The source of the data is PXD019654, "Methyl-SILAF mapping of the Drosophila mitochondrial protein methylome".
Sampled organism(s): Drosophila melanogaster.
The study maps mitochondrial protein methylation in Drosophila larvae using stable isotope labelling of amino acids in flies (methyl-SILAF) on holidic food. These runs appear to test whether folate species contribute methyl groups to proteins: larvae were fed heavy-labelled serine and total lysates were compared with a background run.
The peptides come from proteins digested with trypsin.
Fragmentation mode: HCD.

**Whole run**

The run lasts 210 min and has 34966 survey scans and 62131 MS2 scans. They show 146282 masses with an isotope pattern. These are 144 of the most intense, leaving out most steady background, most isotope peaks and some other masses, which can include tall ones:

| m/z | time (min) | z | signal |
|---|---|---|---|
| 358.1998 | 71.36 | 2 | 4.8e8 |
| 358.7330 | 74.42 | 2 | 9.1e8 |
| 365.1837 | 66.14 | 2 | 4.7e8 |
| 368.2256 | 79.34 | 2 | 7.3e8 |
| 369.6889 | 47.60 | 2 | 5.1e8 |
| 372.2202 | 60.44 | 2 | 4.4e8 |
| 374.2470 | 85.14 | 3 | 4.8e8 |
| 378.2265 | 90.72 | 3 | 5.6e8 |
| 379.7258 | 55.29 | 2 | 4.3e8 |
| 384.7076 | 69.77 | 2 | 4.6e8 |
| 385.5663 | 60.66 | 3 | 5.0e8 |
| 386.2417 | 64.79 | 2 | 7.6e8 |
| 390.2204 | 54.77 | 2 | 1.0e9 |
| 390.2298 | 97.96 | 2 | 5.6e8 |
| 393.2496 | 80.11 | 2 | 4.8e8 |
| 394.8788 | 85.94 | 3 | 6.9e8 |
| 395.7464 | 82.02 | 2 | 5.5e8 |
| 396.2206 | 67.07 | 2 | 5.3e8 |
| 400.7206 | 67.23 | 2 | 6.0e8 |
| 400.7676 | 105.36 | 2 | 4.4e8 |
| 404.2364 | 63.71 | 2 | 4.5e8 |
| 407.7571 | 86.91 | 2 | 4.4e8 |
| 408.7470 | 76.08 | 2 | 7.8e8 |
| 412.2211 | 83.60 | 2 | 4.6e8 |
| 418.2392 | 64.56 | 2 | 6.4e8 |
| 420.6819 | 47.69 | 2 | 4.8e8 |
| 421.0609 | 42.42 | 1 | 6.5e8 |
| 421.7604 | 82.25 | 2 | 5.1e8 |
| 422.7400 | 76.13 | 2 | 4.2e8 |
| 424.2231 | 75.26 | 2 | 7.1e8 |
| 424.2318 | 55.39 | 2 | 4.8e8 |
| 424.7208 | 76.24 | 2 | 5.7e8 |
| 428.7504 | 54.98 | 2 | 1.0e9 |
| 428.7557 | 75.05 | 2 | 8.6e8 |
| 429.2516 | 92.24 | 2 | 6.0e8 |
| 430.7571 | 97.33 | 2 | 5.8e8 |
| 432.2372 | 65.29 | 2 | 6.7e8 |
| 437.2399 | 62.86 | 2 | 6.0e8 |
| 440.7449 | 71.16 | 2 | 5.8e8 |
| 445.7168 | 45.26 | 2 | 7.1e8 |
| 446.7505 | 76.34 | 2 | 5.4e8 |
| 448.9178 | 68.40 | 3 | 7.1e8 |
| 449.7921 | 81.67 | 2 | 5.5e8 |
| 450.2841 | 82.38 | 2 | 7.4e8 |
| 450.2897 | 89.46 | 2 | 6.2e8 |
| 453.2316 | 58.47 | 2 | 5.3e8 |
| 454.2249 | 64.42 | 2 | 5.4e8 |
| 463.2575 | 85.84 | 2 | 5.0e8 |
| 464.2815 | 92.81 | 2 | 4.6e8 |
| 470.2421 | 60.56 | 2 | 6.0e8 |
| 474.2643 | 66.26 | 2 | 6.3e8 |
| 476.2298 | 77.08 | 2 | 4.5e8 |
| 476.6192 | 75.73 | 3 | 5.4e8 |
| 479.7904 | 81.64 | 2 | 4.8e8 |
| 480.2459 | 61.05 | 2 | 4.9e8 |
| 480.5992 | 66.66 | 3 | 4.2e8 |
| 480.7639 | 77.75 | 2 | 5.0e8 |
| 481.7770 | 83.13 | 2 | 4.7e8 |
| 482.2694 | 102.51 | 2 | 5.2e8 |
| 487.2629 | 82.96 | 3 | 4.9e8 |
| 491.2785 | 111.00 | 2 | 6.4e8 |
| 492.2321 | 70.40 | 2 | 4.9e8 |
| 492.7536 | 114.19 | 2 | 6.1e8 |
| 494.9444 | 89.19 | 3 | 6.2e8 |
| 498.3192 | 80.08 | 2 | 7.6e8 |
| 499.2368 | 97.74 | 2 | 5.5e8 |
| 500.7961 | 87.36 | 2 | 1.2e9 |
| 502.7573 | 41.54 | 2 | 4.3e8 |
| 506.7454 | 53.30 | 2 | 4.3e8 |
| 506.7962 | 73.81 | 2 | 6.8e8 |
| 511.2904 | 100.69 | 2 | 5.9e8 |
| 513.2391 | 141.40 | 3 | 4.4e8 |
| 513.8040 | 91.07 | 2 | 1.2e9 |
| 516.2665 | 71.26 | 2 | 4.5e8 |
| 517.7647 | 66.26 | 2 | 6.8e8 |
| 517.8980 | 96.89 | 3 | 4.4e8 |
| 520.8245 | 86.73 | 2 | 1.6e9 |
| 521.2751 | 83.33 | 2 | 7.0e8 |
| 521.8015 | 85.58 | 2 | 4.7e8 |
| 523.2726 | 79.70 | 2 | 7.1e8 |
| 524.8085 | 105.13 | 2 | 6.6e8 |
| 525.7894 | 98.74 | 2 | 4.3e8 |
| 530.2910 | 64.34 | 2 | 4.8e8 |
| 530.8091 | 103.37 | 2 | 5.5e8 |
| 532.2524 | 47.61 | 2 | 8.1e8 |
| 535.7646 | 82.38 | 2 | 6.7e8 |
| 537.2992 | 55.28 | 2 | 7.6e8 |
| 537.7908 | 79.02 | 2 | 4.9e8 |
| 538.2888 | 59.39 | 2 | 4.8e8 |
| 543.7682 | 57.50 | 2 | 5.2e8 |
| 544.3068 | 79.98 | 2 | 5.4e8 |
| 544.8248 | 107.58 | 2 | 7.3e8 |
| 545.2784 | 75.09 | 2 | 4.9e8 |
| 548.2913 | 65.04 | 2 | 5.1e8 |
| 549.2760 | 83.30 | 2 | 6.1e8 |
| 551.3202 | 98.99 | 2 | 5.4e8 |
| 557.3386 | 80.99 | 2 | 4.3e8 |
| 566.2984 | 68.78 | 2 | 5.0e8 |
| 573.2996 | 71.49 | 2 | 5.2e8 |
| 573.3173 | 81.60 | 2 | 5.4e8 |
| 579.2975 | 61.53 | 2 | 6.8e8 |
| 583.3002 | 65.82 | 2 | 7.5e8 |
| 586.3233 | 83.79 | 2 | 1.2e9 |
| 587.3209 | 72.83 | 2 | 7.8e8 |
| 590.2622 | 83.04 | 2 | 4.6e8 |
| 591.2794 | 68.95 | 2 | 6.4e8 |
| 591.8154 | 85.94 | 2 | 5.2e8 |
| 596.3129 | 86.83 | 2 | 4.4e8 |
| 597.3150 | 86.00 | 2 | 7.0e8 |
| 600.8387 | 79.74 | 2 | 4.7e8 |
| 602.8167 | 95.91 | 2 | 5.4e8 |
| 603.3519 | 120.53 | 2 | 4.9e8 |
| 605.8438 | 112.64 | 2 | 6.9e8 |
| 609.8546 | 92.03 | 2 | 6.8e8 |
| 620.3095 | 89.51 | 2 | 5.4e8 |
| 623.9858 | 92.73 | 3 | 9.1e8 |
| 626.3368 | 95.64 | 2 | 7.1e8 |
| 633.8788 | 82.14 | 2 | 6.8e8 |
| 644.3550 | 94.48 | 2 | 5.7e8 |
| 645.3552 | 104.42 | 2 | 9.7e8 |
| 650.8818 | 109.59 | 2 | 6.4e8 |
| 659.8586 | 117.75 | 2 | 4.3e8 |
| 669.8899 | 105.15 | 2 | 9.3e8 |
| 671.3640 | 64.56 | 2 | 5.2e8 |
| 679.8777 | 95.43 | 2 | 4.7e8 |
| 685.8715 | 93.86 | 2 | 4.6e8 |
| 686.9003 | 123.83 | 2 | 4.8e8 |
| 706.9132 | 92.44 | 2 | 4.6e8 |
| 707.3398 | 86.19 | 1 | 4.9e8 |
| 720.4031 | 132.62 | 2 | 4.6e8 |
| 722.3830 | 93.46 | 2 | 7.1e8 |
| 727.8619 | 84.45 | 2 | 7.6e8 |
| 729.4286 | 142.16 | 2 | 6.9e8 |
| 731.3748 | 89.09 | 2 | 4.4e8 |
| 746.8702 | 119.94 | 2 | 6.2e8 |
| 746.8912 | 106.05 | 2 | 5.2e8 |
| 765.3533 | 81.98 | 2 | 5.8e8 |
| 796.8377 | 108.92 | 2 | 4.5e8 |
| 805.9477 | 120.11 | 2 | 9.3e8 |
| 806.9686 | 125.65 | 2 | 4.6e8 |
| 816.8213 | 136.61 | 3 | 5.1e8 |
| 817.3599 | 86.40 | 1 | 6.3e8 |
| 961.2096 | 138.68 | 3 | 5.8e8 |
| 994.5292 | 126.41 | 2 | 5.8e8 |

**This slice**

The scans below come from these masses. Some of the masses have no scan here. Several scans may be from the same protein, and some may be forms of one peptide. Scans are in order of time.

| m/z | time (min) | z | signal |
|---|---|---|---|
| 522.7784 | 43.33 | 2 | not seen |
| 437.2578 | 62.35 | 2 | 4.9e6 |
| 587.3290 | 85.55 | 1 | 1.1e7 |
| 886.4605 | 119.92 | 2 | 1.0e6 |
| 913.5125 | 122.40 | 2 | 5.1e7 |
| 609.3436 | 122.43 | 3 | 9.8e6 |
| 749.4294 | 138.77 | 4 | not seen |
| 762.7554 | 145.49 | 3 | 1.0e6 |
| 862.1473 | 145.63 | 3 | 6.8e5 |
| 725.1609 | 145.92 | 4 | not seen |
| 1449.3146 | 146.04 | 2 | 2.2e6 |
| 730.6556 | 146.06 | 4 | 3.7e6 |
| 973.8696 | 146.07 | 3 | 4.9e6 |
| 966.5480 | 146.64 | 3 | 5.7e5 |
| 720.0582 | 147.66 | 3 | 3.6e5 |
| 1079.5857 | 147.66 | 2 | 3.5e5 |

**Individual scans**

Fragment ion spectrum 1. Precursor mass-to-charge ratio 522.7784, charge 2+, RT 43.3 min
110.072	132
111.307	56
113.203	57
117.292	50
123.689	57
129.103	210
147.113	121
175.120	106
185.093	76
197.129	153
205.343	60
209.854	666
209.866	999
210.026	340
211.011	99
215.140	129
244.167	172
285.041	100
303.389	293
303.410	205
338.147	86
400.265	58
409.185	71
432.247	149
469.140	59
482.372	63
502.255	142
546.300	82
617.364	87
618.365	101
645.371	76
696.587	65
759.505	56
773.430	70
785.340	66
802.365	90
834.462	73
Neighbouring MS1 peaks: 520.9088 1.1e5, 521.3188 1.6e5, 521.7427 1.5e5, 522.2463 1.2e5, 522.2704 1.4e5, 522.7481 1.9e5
Assignment: [Acetyl]-AASQVDQKR
Assignment confidence: 0.85
Alternative assignments: another sequence or form [0.15]
Labelled peaks:
mz,ion
175.120,y1
185.093,b2
546.300,y4
645.371,y5
773.430,y6

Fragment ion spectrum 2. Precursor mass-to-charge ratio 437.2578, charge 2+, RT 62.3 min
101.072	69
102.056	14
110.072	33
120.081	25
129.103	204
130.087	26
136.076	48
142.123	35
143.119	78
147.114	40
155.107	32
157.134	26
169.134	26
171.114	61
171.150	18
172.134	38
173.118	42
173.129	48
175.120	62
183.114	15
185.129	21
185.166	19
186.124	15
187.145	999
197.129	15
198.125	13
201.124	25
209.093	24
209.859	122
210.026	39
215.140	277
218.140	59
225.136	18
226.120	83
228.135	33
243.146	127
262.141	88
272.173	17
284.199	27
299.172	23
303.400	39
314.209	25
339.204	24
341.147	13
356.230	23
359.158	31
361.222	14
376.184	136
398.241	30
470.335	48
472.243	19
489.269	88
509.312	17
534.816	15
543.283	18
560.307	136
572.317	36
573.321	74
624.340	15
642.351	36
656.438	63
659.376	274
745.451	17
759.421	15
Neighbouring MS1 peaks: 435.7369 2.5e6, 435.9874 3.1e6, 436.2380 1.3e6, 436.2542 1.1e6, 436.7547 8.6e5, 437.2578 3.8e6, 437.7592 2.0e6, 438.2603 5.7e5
Assignment: TIVAINKD
Assignment confidence: 0.99
Alternative assignments: none
Labelled peaks:
mz,ion
143.119,int. VA-CO
157.134,int. AI-CO
171.114,int. VA
185.129,int. AI
187.145,a2
197.129,b2-H2O
215.140,b2
228.135,int. IN
243.146,int. NK
262.141,y2
284.199,int. IVA
299.172,int. AIN
314.209,b3
356.230,int. INK
359.158,y3-NH3
376.184,y3
398.241,int. VAIN
472.243,y4-NH3
489.269,y4
543.283,y5-NH3
560.307,y5
642.351,y6-NH3
659.376,y6

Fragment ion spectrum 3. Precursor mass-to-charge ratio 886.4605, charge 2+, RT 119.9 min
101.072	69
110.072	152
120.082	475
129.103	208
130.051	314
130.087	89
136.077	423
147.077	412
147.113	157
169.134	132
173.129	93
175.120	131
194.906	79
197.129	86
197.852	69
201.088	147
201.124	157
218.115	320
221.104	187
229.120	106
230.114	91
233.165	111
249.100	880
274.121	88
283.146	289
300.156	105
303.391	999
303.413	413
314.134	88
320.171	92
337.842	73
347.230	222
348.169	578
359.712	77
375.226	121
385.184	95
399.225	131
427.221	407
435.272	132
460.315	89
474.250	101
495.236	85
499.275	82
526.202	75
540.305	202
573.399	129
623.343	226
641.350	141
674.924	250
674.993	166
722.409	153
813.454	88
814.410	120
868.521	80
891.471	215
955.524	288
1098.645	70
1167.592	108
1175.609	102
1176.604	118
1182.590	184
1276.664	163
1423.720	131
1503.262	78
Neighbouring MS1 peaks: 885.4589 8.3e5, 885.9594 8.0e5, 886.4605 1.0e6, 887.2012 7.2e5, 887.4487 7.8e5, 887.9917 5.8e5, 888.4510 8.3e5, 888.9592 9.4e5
Assignment: unknown

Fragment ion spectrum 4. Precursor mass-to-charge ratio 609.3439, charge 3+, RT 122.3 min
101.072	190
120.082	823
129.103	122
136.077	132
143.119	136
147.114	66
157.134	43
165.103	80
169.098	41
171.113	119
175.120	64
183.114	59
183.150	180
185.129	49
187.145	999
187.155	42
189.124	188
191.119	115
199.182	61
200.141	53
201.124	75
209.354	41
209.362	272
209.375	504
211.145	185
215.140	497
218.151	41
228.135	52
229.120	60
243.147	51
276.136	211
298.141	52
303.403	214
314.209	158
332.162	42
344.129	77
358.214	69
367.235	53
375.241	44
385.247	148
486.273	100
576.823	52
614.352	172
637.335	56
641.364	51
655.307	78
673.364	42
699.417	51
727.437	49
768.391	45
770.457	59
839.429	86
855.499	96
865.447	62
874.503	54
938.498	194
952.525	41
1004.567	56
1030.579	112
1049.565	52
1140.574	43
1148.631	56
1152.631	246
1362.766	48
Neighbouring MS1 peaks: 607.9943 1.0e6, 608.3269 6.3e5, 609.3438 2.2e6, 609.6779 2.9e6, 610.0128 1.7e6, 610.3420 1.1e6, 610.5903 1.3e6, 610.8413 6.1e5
Assignment: TIVAINKDPEAPIFQVA
Assignment confidence: 0.90
Alternative assignments: none
Labelled peaks:
mz,ion
101.072,imm Q
120.082,imm F
157.134,int. AI-CO
169.098,int. AP
171.113,y2-H2O
183.150,int. PI-CO
185.129,int. AI
187.145,a2
189.124,y2
200.141,int. IN-CO
211.145,int. PI
215.140,b2
228.135,int. IN
243.147,int. NK
276.136,int. FQ
298.141,int. PEA
314.209,b3
358.214,int. PIF
367.235,b4-H2O
385.247,b4
486.273,int. PIFQ
576.823,b11++
855.499,b8
1152.631,b11
1362.766,b13

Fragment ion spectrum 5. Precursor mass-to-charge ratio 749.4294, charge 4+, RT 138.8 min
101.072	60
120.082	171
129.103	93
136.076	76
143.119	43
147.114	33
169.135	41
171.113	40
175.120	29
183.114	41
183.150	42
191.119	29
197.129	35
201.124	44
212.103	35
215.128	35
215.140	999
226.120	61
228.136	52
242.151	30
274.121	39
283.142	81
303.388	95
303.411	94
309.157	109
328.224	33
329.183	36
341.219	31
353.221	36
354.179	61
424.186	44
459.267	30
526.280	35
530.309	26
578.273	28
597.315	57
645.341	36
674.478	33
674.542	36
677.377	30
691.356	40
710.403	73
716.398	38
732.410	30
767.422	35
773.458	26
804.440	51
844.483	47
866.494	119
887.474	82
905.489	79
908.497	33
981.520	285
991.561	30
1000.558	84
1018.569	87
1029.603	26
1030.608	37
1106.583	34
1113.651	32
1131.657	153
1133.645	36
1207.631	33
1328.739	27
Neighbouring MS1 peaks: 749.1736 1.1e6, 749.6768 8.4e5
Assignment: LITKNM[Oxidation]IYELLKPFLGEGLLISTDQK with an M+1 precursor
Assignment confidence: 0.55
Alternative assignments: another sequence or form [0.45]
Labelled peaks:
mz,ion
101.072,imm Q
120.082,imm F
129.103,y1-H2O
136.076,imm Y
147.114,y1
328.224,b3
459.267,y8++
578.273,y5
691.356,y6
804.440,y7

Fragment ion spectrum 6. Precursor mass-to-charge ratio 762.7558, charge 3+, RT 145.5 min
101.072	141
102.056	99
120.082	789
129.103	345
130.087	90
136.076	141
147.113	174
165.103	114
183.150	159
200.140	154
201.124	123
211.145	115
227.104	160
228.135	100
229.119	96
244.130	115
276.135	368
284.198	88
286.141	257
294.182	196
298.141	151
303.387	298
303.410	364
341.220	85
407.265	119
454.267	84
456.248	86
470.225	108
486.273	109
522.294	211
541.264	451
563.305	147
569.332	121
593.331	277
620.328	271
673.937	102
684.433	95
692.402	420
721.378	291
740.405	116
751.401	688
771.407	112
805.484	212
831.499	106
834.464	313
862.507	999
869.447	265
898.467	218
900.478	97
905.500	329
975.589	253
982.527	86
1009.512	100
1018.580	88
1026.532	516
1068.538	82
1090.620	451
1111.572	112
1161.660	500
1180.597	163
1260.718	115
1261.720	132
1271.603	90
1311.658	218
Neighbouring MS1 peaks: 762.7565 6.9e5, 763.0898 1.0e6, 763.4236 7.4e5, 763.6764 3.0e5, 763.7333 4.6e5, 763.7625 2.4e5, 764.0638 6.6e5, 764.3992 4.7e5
Assignment: KDPEAPIFQVADIGIVADLFK
Assignment confidence: 0.99
Alternative assignments: none
Labelled peaks:
mz,ion
101.072,imm Q
102.056,imm E
120.082,imm F
129.103,y1-H2O
130.087,y1-NH3
147.113,y1
183.150,int. PI-CO
200.140,int. QV-CO
201.124,int. DI-CO
211.145,int. PI
227.104,b2-NH3
228.135,int. QV
229.119,int. DI
244.130,b2
276.135,int. FQ
284.198,int. IGI
286.141,int. VAD
294.182,y2
298.141,int. PEA
341.220,int. GIVA
407.265,y3
470.225,b4
486.273,int. PIFQ
522.294,y4
541.264,b5
563.305,b10++
593.331,y5
692.402,y6
751.401,b7
805.484,y7
862.507,y8
898.467,b8
975.589,y9
1009.512,b9-NH3
1026.532,b9
1090.620,y10
1161.660,y11
1260.718,y12
1261.720,y12 isotope
1311.658,b12

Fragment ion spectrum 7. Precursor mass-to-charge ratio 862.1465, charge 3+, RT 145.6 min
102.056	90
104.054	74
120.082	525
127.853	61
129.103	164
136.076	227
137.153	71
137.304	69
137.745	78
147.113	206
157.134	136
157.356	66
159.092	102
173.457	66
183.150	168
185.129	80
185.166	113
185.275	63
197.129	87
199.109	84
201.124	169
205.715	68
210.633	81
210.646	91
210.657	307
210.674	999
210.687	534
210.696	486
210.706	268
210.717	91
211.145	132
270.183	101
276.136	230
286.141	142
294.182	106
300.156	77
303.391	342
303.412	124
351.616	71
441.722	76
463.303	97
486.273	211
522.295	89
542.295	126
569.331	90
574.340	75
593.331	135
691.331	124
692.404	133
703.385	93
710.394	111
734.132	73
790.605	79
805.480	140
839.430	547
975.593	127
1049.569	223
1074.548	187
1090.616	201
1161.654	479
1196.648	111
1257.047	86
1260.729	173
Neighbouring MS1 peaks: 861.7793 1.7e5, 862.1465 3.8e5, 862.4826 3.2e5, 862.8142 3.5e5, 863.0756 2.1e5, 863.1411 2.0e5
Relative to scan 6, the neutral mass is about 298.17 Da heavier. Shared peaks include scan 6's y4, y5, y6, y7, y9, y10, y11 and y12. Moved by the same mass: that scan's b2 to 542.295 (b5 here), b5 to 839.430 (b8 here), b7 to 1049.569 (b10 here), b8 to 1196.648 (b11 here).
Assignment: AINKDPEAPIFQVADIGIVADLFK
Assignment confidence: 0.99
Alternative assignments: none
Labelled peaks:
mz,ion
102.056,imm E
120.082,imm F
129.103,y1-H2O
147.113,y1
157.134,a2
185.129,b2
270.183,int. GIV
286.141,int. VAD
294.182,y2
300.156,int. ADI
486.273,int. PIFQ
522.295,y4
542.295,b5
593.331,y5
692.404,y6
703.385,b13-H2O++
805.480,y7
839.430,b8
975.593,y9
1049.569,b10
1090.616,y10
1161.654,y11
1196.648,b11
1260.729,y12

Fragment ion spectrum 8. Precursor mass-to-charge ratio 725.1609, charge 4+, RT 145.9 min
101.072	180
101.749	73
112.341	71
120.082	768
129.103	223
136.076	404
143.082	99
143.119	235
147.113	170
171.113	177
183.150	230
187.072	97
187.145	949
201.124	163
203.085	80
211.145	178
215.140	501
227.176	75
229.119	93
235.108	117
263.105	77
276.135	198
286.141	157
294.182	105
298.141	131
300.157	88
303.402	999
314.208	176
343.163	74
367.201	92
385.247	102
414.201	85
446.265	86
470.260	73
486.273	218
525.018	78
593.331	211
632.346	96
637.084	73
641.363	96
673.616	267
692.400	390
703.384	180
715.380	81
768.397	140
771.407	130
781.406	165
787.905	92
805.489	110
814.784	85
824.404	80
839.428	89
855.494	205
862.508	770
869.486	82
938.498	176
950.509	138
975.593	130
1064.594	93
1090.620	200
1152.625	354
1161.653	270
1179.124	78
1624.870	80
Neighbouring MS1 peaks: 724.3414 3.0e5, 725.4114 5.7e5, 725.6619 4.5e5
Compared with scan 7, the neutral mass is about 313.20 Da heavier. The peaks in common include that scan's y1, y2, y5, y6, y7, y9, y10 and y11. Moved by the same mass: scan 7's b5 to 855.494 (b8 here), b8 to 1152.625 (b11 here).
Assignment: TIVAINKDPEAPIFQVADIGIVADLFK
Assignment confidence: 0.99
Alternative assignments: none
Labelled peaks:
mz,ion
101.072,imm Q
120.082,imm F
129.103,y1-H2O
143.119,int. VA-CO
147.113,y1
171.113,int. VA
183.150,int. PI-CO
187.072,int. AD
187.145,a2
201.124,int. DI-CO
211.145,int. PI
215.140,b2
229.119,int. DI
276.135,int. FQ
286.141,int. VAD
294.182,y2
298.141,int. PEA
300.157,int. ADI
314.208,b3
385.247,b4
414.201,int. QVAD
486.273,int. PIFQ
593.331,y5
692.400,y6
805.489,y7
855.494,b8
862.508,y8
975.593,y9
1090.620,y10
1152.625,b11
1161.653,y11

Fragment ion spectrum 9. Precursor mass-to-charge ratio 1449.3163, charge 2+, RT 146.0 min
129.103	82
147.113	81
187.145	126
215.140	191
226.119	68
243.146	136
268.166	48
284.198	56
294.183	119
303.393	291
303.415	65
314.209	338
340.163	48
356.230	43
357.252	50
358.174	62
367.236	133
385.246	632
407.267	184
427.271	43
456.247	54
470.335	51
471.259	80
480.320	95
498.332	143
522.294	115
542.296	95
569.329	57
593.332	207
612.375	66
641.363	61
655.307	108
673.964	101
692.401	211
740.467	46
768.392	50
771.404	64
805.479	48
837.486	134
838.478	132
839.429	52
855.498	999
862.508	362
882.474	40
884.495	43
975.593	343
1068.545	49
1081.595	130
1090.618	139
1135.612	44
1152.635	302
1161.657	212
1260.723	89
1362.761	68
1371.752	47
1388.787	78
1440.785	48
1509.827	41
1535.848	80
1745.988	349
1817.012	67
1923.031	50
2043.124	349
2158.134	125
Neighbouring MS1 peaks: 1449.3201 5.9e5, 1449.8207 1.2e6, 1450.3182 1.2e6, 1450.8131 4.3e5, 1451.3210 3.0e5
Same neutral mass as scan 8, at another charge and at about the same time. The peaks in common include scan 8's y2, y5, y6, y7, y8, y9, y10 and y11.
Assignment: TIVAINKDPEAPIFQVADIGIVADLFK
Assignment confidence: 0.99
Alternative assignments: none
Labelled peaks:
mz,ion
129.103,y1-H2O
147.113,y1
187.145,a2
215.140,b2
243.146,int. NK
284.198,int. IVA
294.183,y2
314.209,b3
356.230,int. INK
357.252,a4
358.174,int. NKD
367.236,b4-H2O
385.246,b4
407.267,y3
427.271,int. AINK
470.335,a5
471.259,int. INKD
480.320,b5-H2O
498.332,b5
522.294,y4
593.332,y5
612.375,b6
692.401,y6
740.467,b7
805.479,y7
837.486,b8-H2O
838.478,b8-NH3
855.498,b8
862.508,y8
975.593,y9
1081.595,b10
1090.618,y10
1135.612,b11-NH3
1152.635,b11
1161.657,y11
1260.723,y12
1362.761,b13
1371.752,y13-NH3
1388.787,y13
1509.827,b14
1535.848,y14
1745.988,y16
1923.031,b18
2043.124,y19

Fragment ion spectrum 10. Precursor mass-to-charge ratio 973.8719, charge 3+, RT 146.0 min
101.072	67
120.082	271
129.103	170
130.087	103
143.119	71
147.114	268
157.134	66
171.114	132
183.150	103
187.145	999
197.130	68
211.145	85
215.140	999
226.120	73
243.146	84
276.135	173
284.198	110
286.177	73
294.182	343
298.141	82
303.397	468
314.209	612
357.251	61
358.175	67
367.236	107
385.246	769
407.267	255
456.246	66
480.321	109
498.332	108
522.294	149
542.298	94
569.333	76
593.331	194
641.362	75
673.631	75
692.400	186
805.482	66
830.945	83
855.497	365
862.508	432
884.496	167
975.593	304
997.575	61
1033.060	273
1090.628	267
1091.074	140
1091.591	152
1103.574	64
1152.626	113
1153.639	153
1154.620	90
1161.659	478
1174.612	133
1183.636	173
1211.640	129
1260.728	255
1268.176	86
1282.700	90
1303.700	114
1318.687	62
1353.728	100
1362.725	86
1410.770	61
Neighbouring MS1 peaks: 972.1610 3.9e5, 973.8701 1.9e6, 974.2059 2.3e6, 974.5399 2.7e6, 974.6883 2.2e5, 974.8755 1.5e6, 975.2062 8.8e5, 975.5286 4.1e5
Relative to scan 9, the neutral mass is about 21.98 Da heavier. Recurring here: scan 9's y5, y6, y7, y8, y9, y10, y11 and y12. Shifted by that mass: scan 9's b10 to 1103.574, b11 to 1174.612.
Assignment: TIVAINKDPEAPIFQVADIGIVADLFK, carrying a sodium ion in place of a proton (+21.982 Da) at an undetermined site
Assignment confidence: 0.90
Alternative assignments: none
Labelled peaks:
mz,ion
101.072,imm Q
120.082,imm F
129.103,y1-H2O
130.087,y1-NH3
143.119,int. VA-CO
147.114,y1
171.114,int. VA
183.150,int. PI-CO
187.145,a2
197.130,b2-H2O
211.145,int. PI
215.140,b2
243.146,int. NK
276.135,int. FQ
284.198,int. IVA
294.182,y2
314.209,b3
357.251,a4
358.175,int. NKD
367.236,b4-H2O
385.246,b4
407.267,y3
480.321,b5-H2O
498.332,b5
522.294,y4
593.331,y5
692.400,y6
805.482,y7
855.497,b8
862.508,y8
975.593,y9
1033.060,y19++
1090.628,y10
1103.574,b10
1154.620,y21++
1161.659,y11
1174.612,b11
1211.640,y22++
1260.728,y12
1268.176,y23++
1303.700,y24++

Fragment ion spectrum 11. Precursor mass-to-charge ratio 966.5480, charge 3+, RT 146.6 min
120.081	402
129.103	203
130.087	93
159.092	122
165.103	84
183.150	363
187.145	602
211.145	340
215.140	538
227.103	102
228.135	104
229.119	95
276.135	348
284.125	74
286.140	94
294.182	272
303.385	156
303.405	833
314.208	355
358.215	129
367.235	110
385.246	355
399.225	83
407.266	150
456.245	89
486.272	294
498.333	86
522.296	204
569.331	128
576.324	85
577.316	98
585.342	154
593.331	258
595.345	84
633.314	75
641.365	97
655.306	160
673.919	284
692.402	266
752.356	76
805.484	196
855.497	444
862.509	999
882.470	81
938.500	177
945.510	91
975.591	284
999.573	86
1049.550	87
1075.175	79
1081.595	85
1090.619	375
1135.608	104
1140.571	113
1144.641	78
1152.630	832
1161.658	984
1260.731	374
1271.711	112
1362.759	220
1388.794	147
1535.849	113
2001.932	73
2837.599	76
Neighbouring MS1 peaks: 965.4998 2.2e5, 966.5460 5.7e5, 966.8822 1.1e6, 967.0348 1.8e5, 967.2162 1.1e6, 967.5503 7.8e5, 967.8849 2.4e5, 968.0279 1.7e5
Same neutral mass as scan 9, in a different charge state. Recurring here: that scan's y7, y8, y9, y10, y11, y12, y13 and y14.
Assignment: TIVAINKDPEAPIFQVADIGIVADLFK
Assignment confidence: 0.99
Alternative assignments: none
Labelled peaks:
mz,ion
120.081,imm F
129.103,y1-H2O
130.087,y1-NH3
183.150,int. PI-CO
187.145,a2
211.145,int. PI
215.140,b2
227.103,int. PE
228.135,int. IN
229.119,int. DI
276.135,int. FQ
286.140,int. VAD
294.182,y2
314.208,b3
358.215,int. PIF
367.235,b4-H2O
385.246,b4
399.225,int. VADI
407.266,y3
486.272,int. PIFQ
498.333,b5
522.296,y4
585.342,int. PIFQV
593.331,y5
595.345,b6-NH3
692.402,y6
805.484,y7
855.497,b8
862.509,y8
975.591,y9
1081.595,b10
1090.619,y10
1135.608,b11-NH3
1144.641,y11-NH3
1152.630,b11
1161.658,y11
1260.731,y12
1362.759,b13
1388.794,y13
1535.849,y14

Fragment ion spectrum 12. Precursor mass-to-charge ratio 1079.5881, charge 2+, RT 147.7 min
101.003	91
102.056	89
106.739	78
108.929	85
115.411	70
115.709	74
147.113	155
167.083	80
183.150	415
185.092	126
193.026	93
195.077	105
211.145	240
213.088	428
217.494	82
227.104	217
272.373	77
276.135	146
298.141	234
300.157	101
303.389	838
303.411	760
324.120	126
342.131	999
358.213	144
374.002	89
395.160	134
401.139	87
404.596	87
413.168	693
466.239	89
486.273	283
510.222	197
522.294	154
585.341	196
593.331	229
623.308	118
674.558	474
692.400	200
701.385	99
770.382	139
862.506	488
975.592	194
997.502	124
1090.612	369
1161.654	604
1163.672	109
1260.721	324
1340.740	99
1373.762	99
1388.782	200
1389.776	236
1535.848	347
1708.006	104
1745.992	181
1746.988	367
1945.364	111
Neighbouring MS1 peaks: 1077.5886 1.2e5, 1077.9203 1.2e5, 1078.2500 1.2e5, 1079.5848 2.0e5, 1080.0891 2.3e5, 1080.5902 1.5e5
Compared with scan 6, the neutral mass is about 128.08 Da lighter. The peaks in common include scan 6's y4, y5, y6, y8, y9, y10, y11 and y12. Shifted by that mass: scan 6's b4 to 342.131 (b3 here), b7 to 623.308 (b6 here), b8 to 770.382 (b7 here).
Assignment: DPEAPIFQVADIGIVADLFK
Assignment confidence: 0.90
Alternative assignments: none
Labelled peaks:
mz,ion
102.056,imm E
147.113,y1
183.150,int. PI-CO
185.092,a2
195.077,b2-H2O
211.145,int. PI
213.088,b2
227.104,int. PE
276.135,int. FQ
298.141,int. PEA
300.157,int. ADI
324.120,b3-H2O
342.131,b3
358.213,int. PIF
395.160,b4-H2O
413.168,b4
486.273,int. PIFQ
510.222,b5
522.294,y4
585.341,int. PIFQV
593.331,y5
623.308,b6
692.400,y6
770.382,b7
862.506,y8
975.592,y9
997.502,b9
1090.612,y10
1161.654,y11
1260.721,y12
1388.782,y13
1389.776,y13 isotope
1535.848,y14
1745.992,y16
1746.988,y16 isotope

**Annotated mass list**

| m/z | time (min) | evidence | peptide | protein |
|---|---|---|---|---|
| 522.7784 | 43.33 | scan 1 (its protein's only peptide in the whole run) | [Acetyl]-AASQVDQKR | Arl6IP1 (rests on one peptide) |
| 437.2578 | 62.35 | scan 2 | TIVAINKD | wal |
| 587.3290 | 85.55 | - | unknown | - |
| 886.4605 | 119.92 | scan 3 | unknown | - |
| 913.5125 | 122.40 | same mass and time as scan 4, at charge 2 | TIVAINKDPEAPIFQVA | wal |
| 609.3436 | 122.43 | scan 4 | TIVAINKDPEAPIFQVA | wal |
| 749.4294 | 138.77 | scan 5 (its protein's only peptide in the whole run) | LITKNM[Oxidation]IYELLKPFLGEGLLISTDQK with an M+1 precursor (uncertain) | Cyp4ac2, if the peptide is right (rests on one peptide) |
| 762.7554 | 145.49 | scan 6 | KDPEAPIFQVADIGIVADLFK | wal |
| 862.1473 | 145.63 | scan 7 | AINKDPEAPIFQVADIGIVADLFK | wal |
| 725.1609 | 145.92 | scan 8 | TIVAINKDPEAPIFQVADIGIVADLFK | wal |
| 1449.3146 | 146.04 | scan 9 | TIVAINKDPEAPIFQVADIGIVADLFK | wal |
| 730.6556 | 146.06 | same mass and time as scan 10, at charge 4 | TIVAINKDPEAPIFQVADIGIVADLFK and a sodium ion in place of a proton (+21.982 Da), position not fixed by the fragments | wal |
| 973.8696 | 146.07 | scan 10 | TIVAINKDPEAPIFQVADIGIVADLFK with a sodium ion in place of a proton (+21.982 Da); the site is not settled | wal |
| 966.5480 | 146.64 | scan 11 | TIVAINKDPEAPIFQVADIGIVADLFK | wal |
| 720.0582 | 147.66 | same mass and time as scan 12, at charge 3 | DPEAPIFQVADIGIVADLFK | wal |
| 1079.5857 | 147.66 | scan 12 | DPEAPIFQVADIGIVADLFK | wal |

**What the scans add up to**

- Scans 2, 4, 6, 7, 8, 9, 10, 11 and 12: 6 peptides of LD07532p (wal, Q7KLW5). These scans cover residues 305-331 of its 340 residues.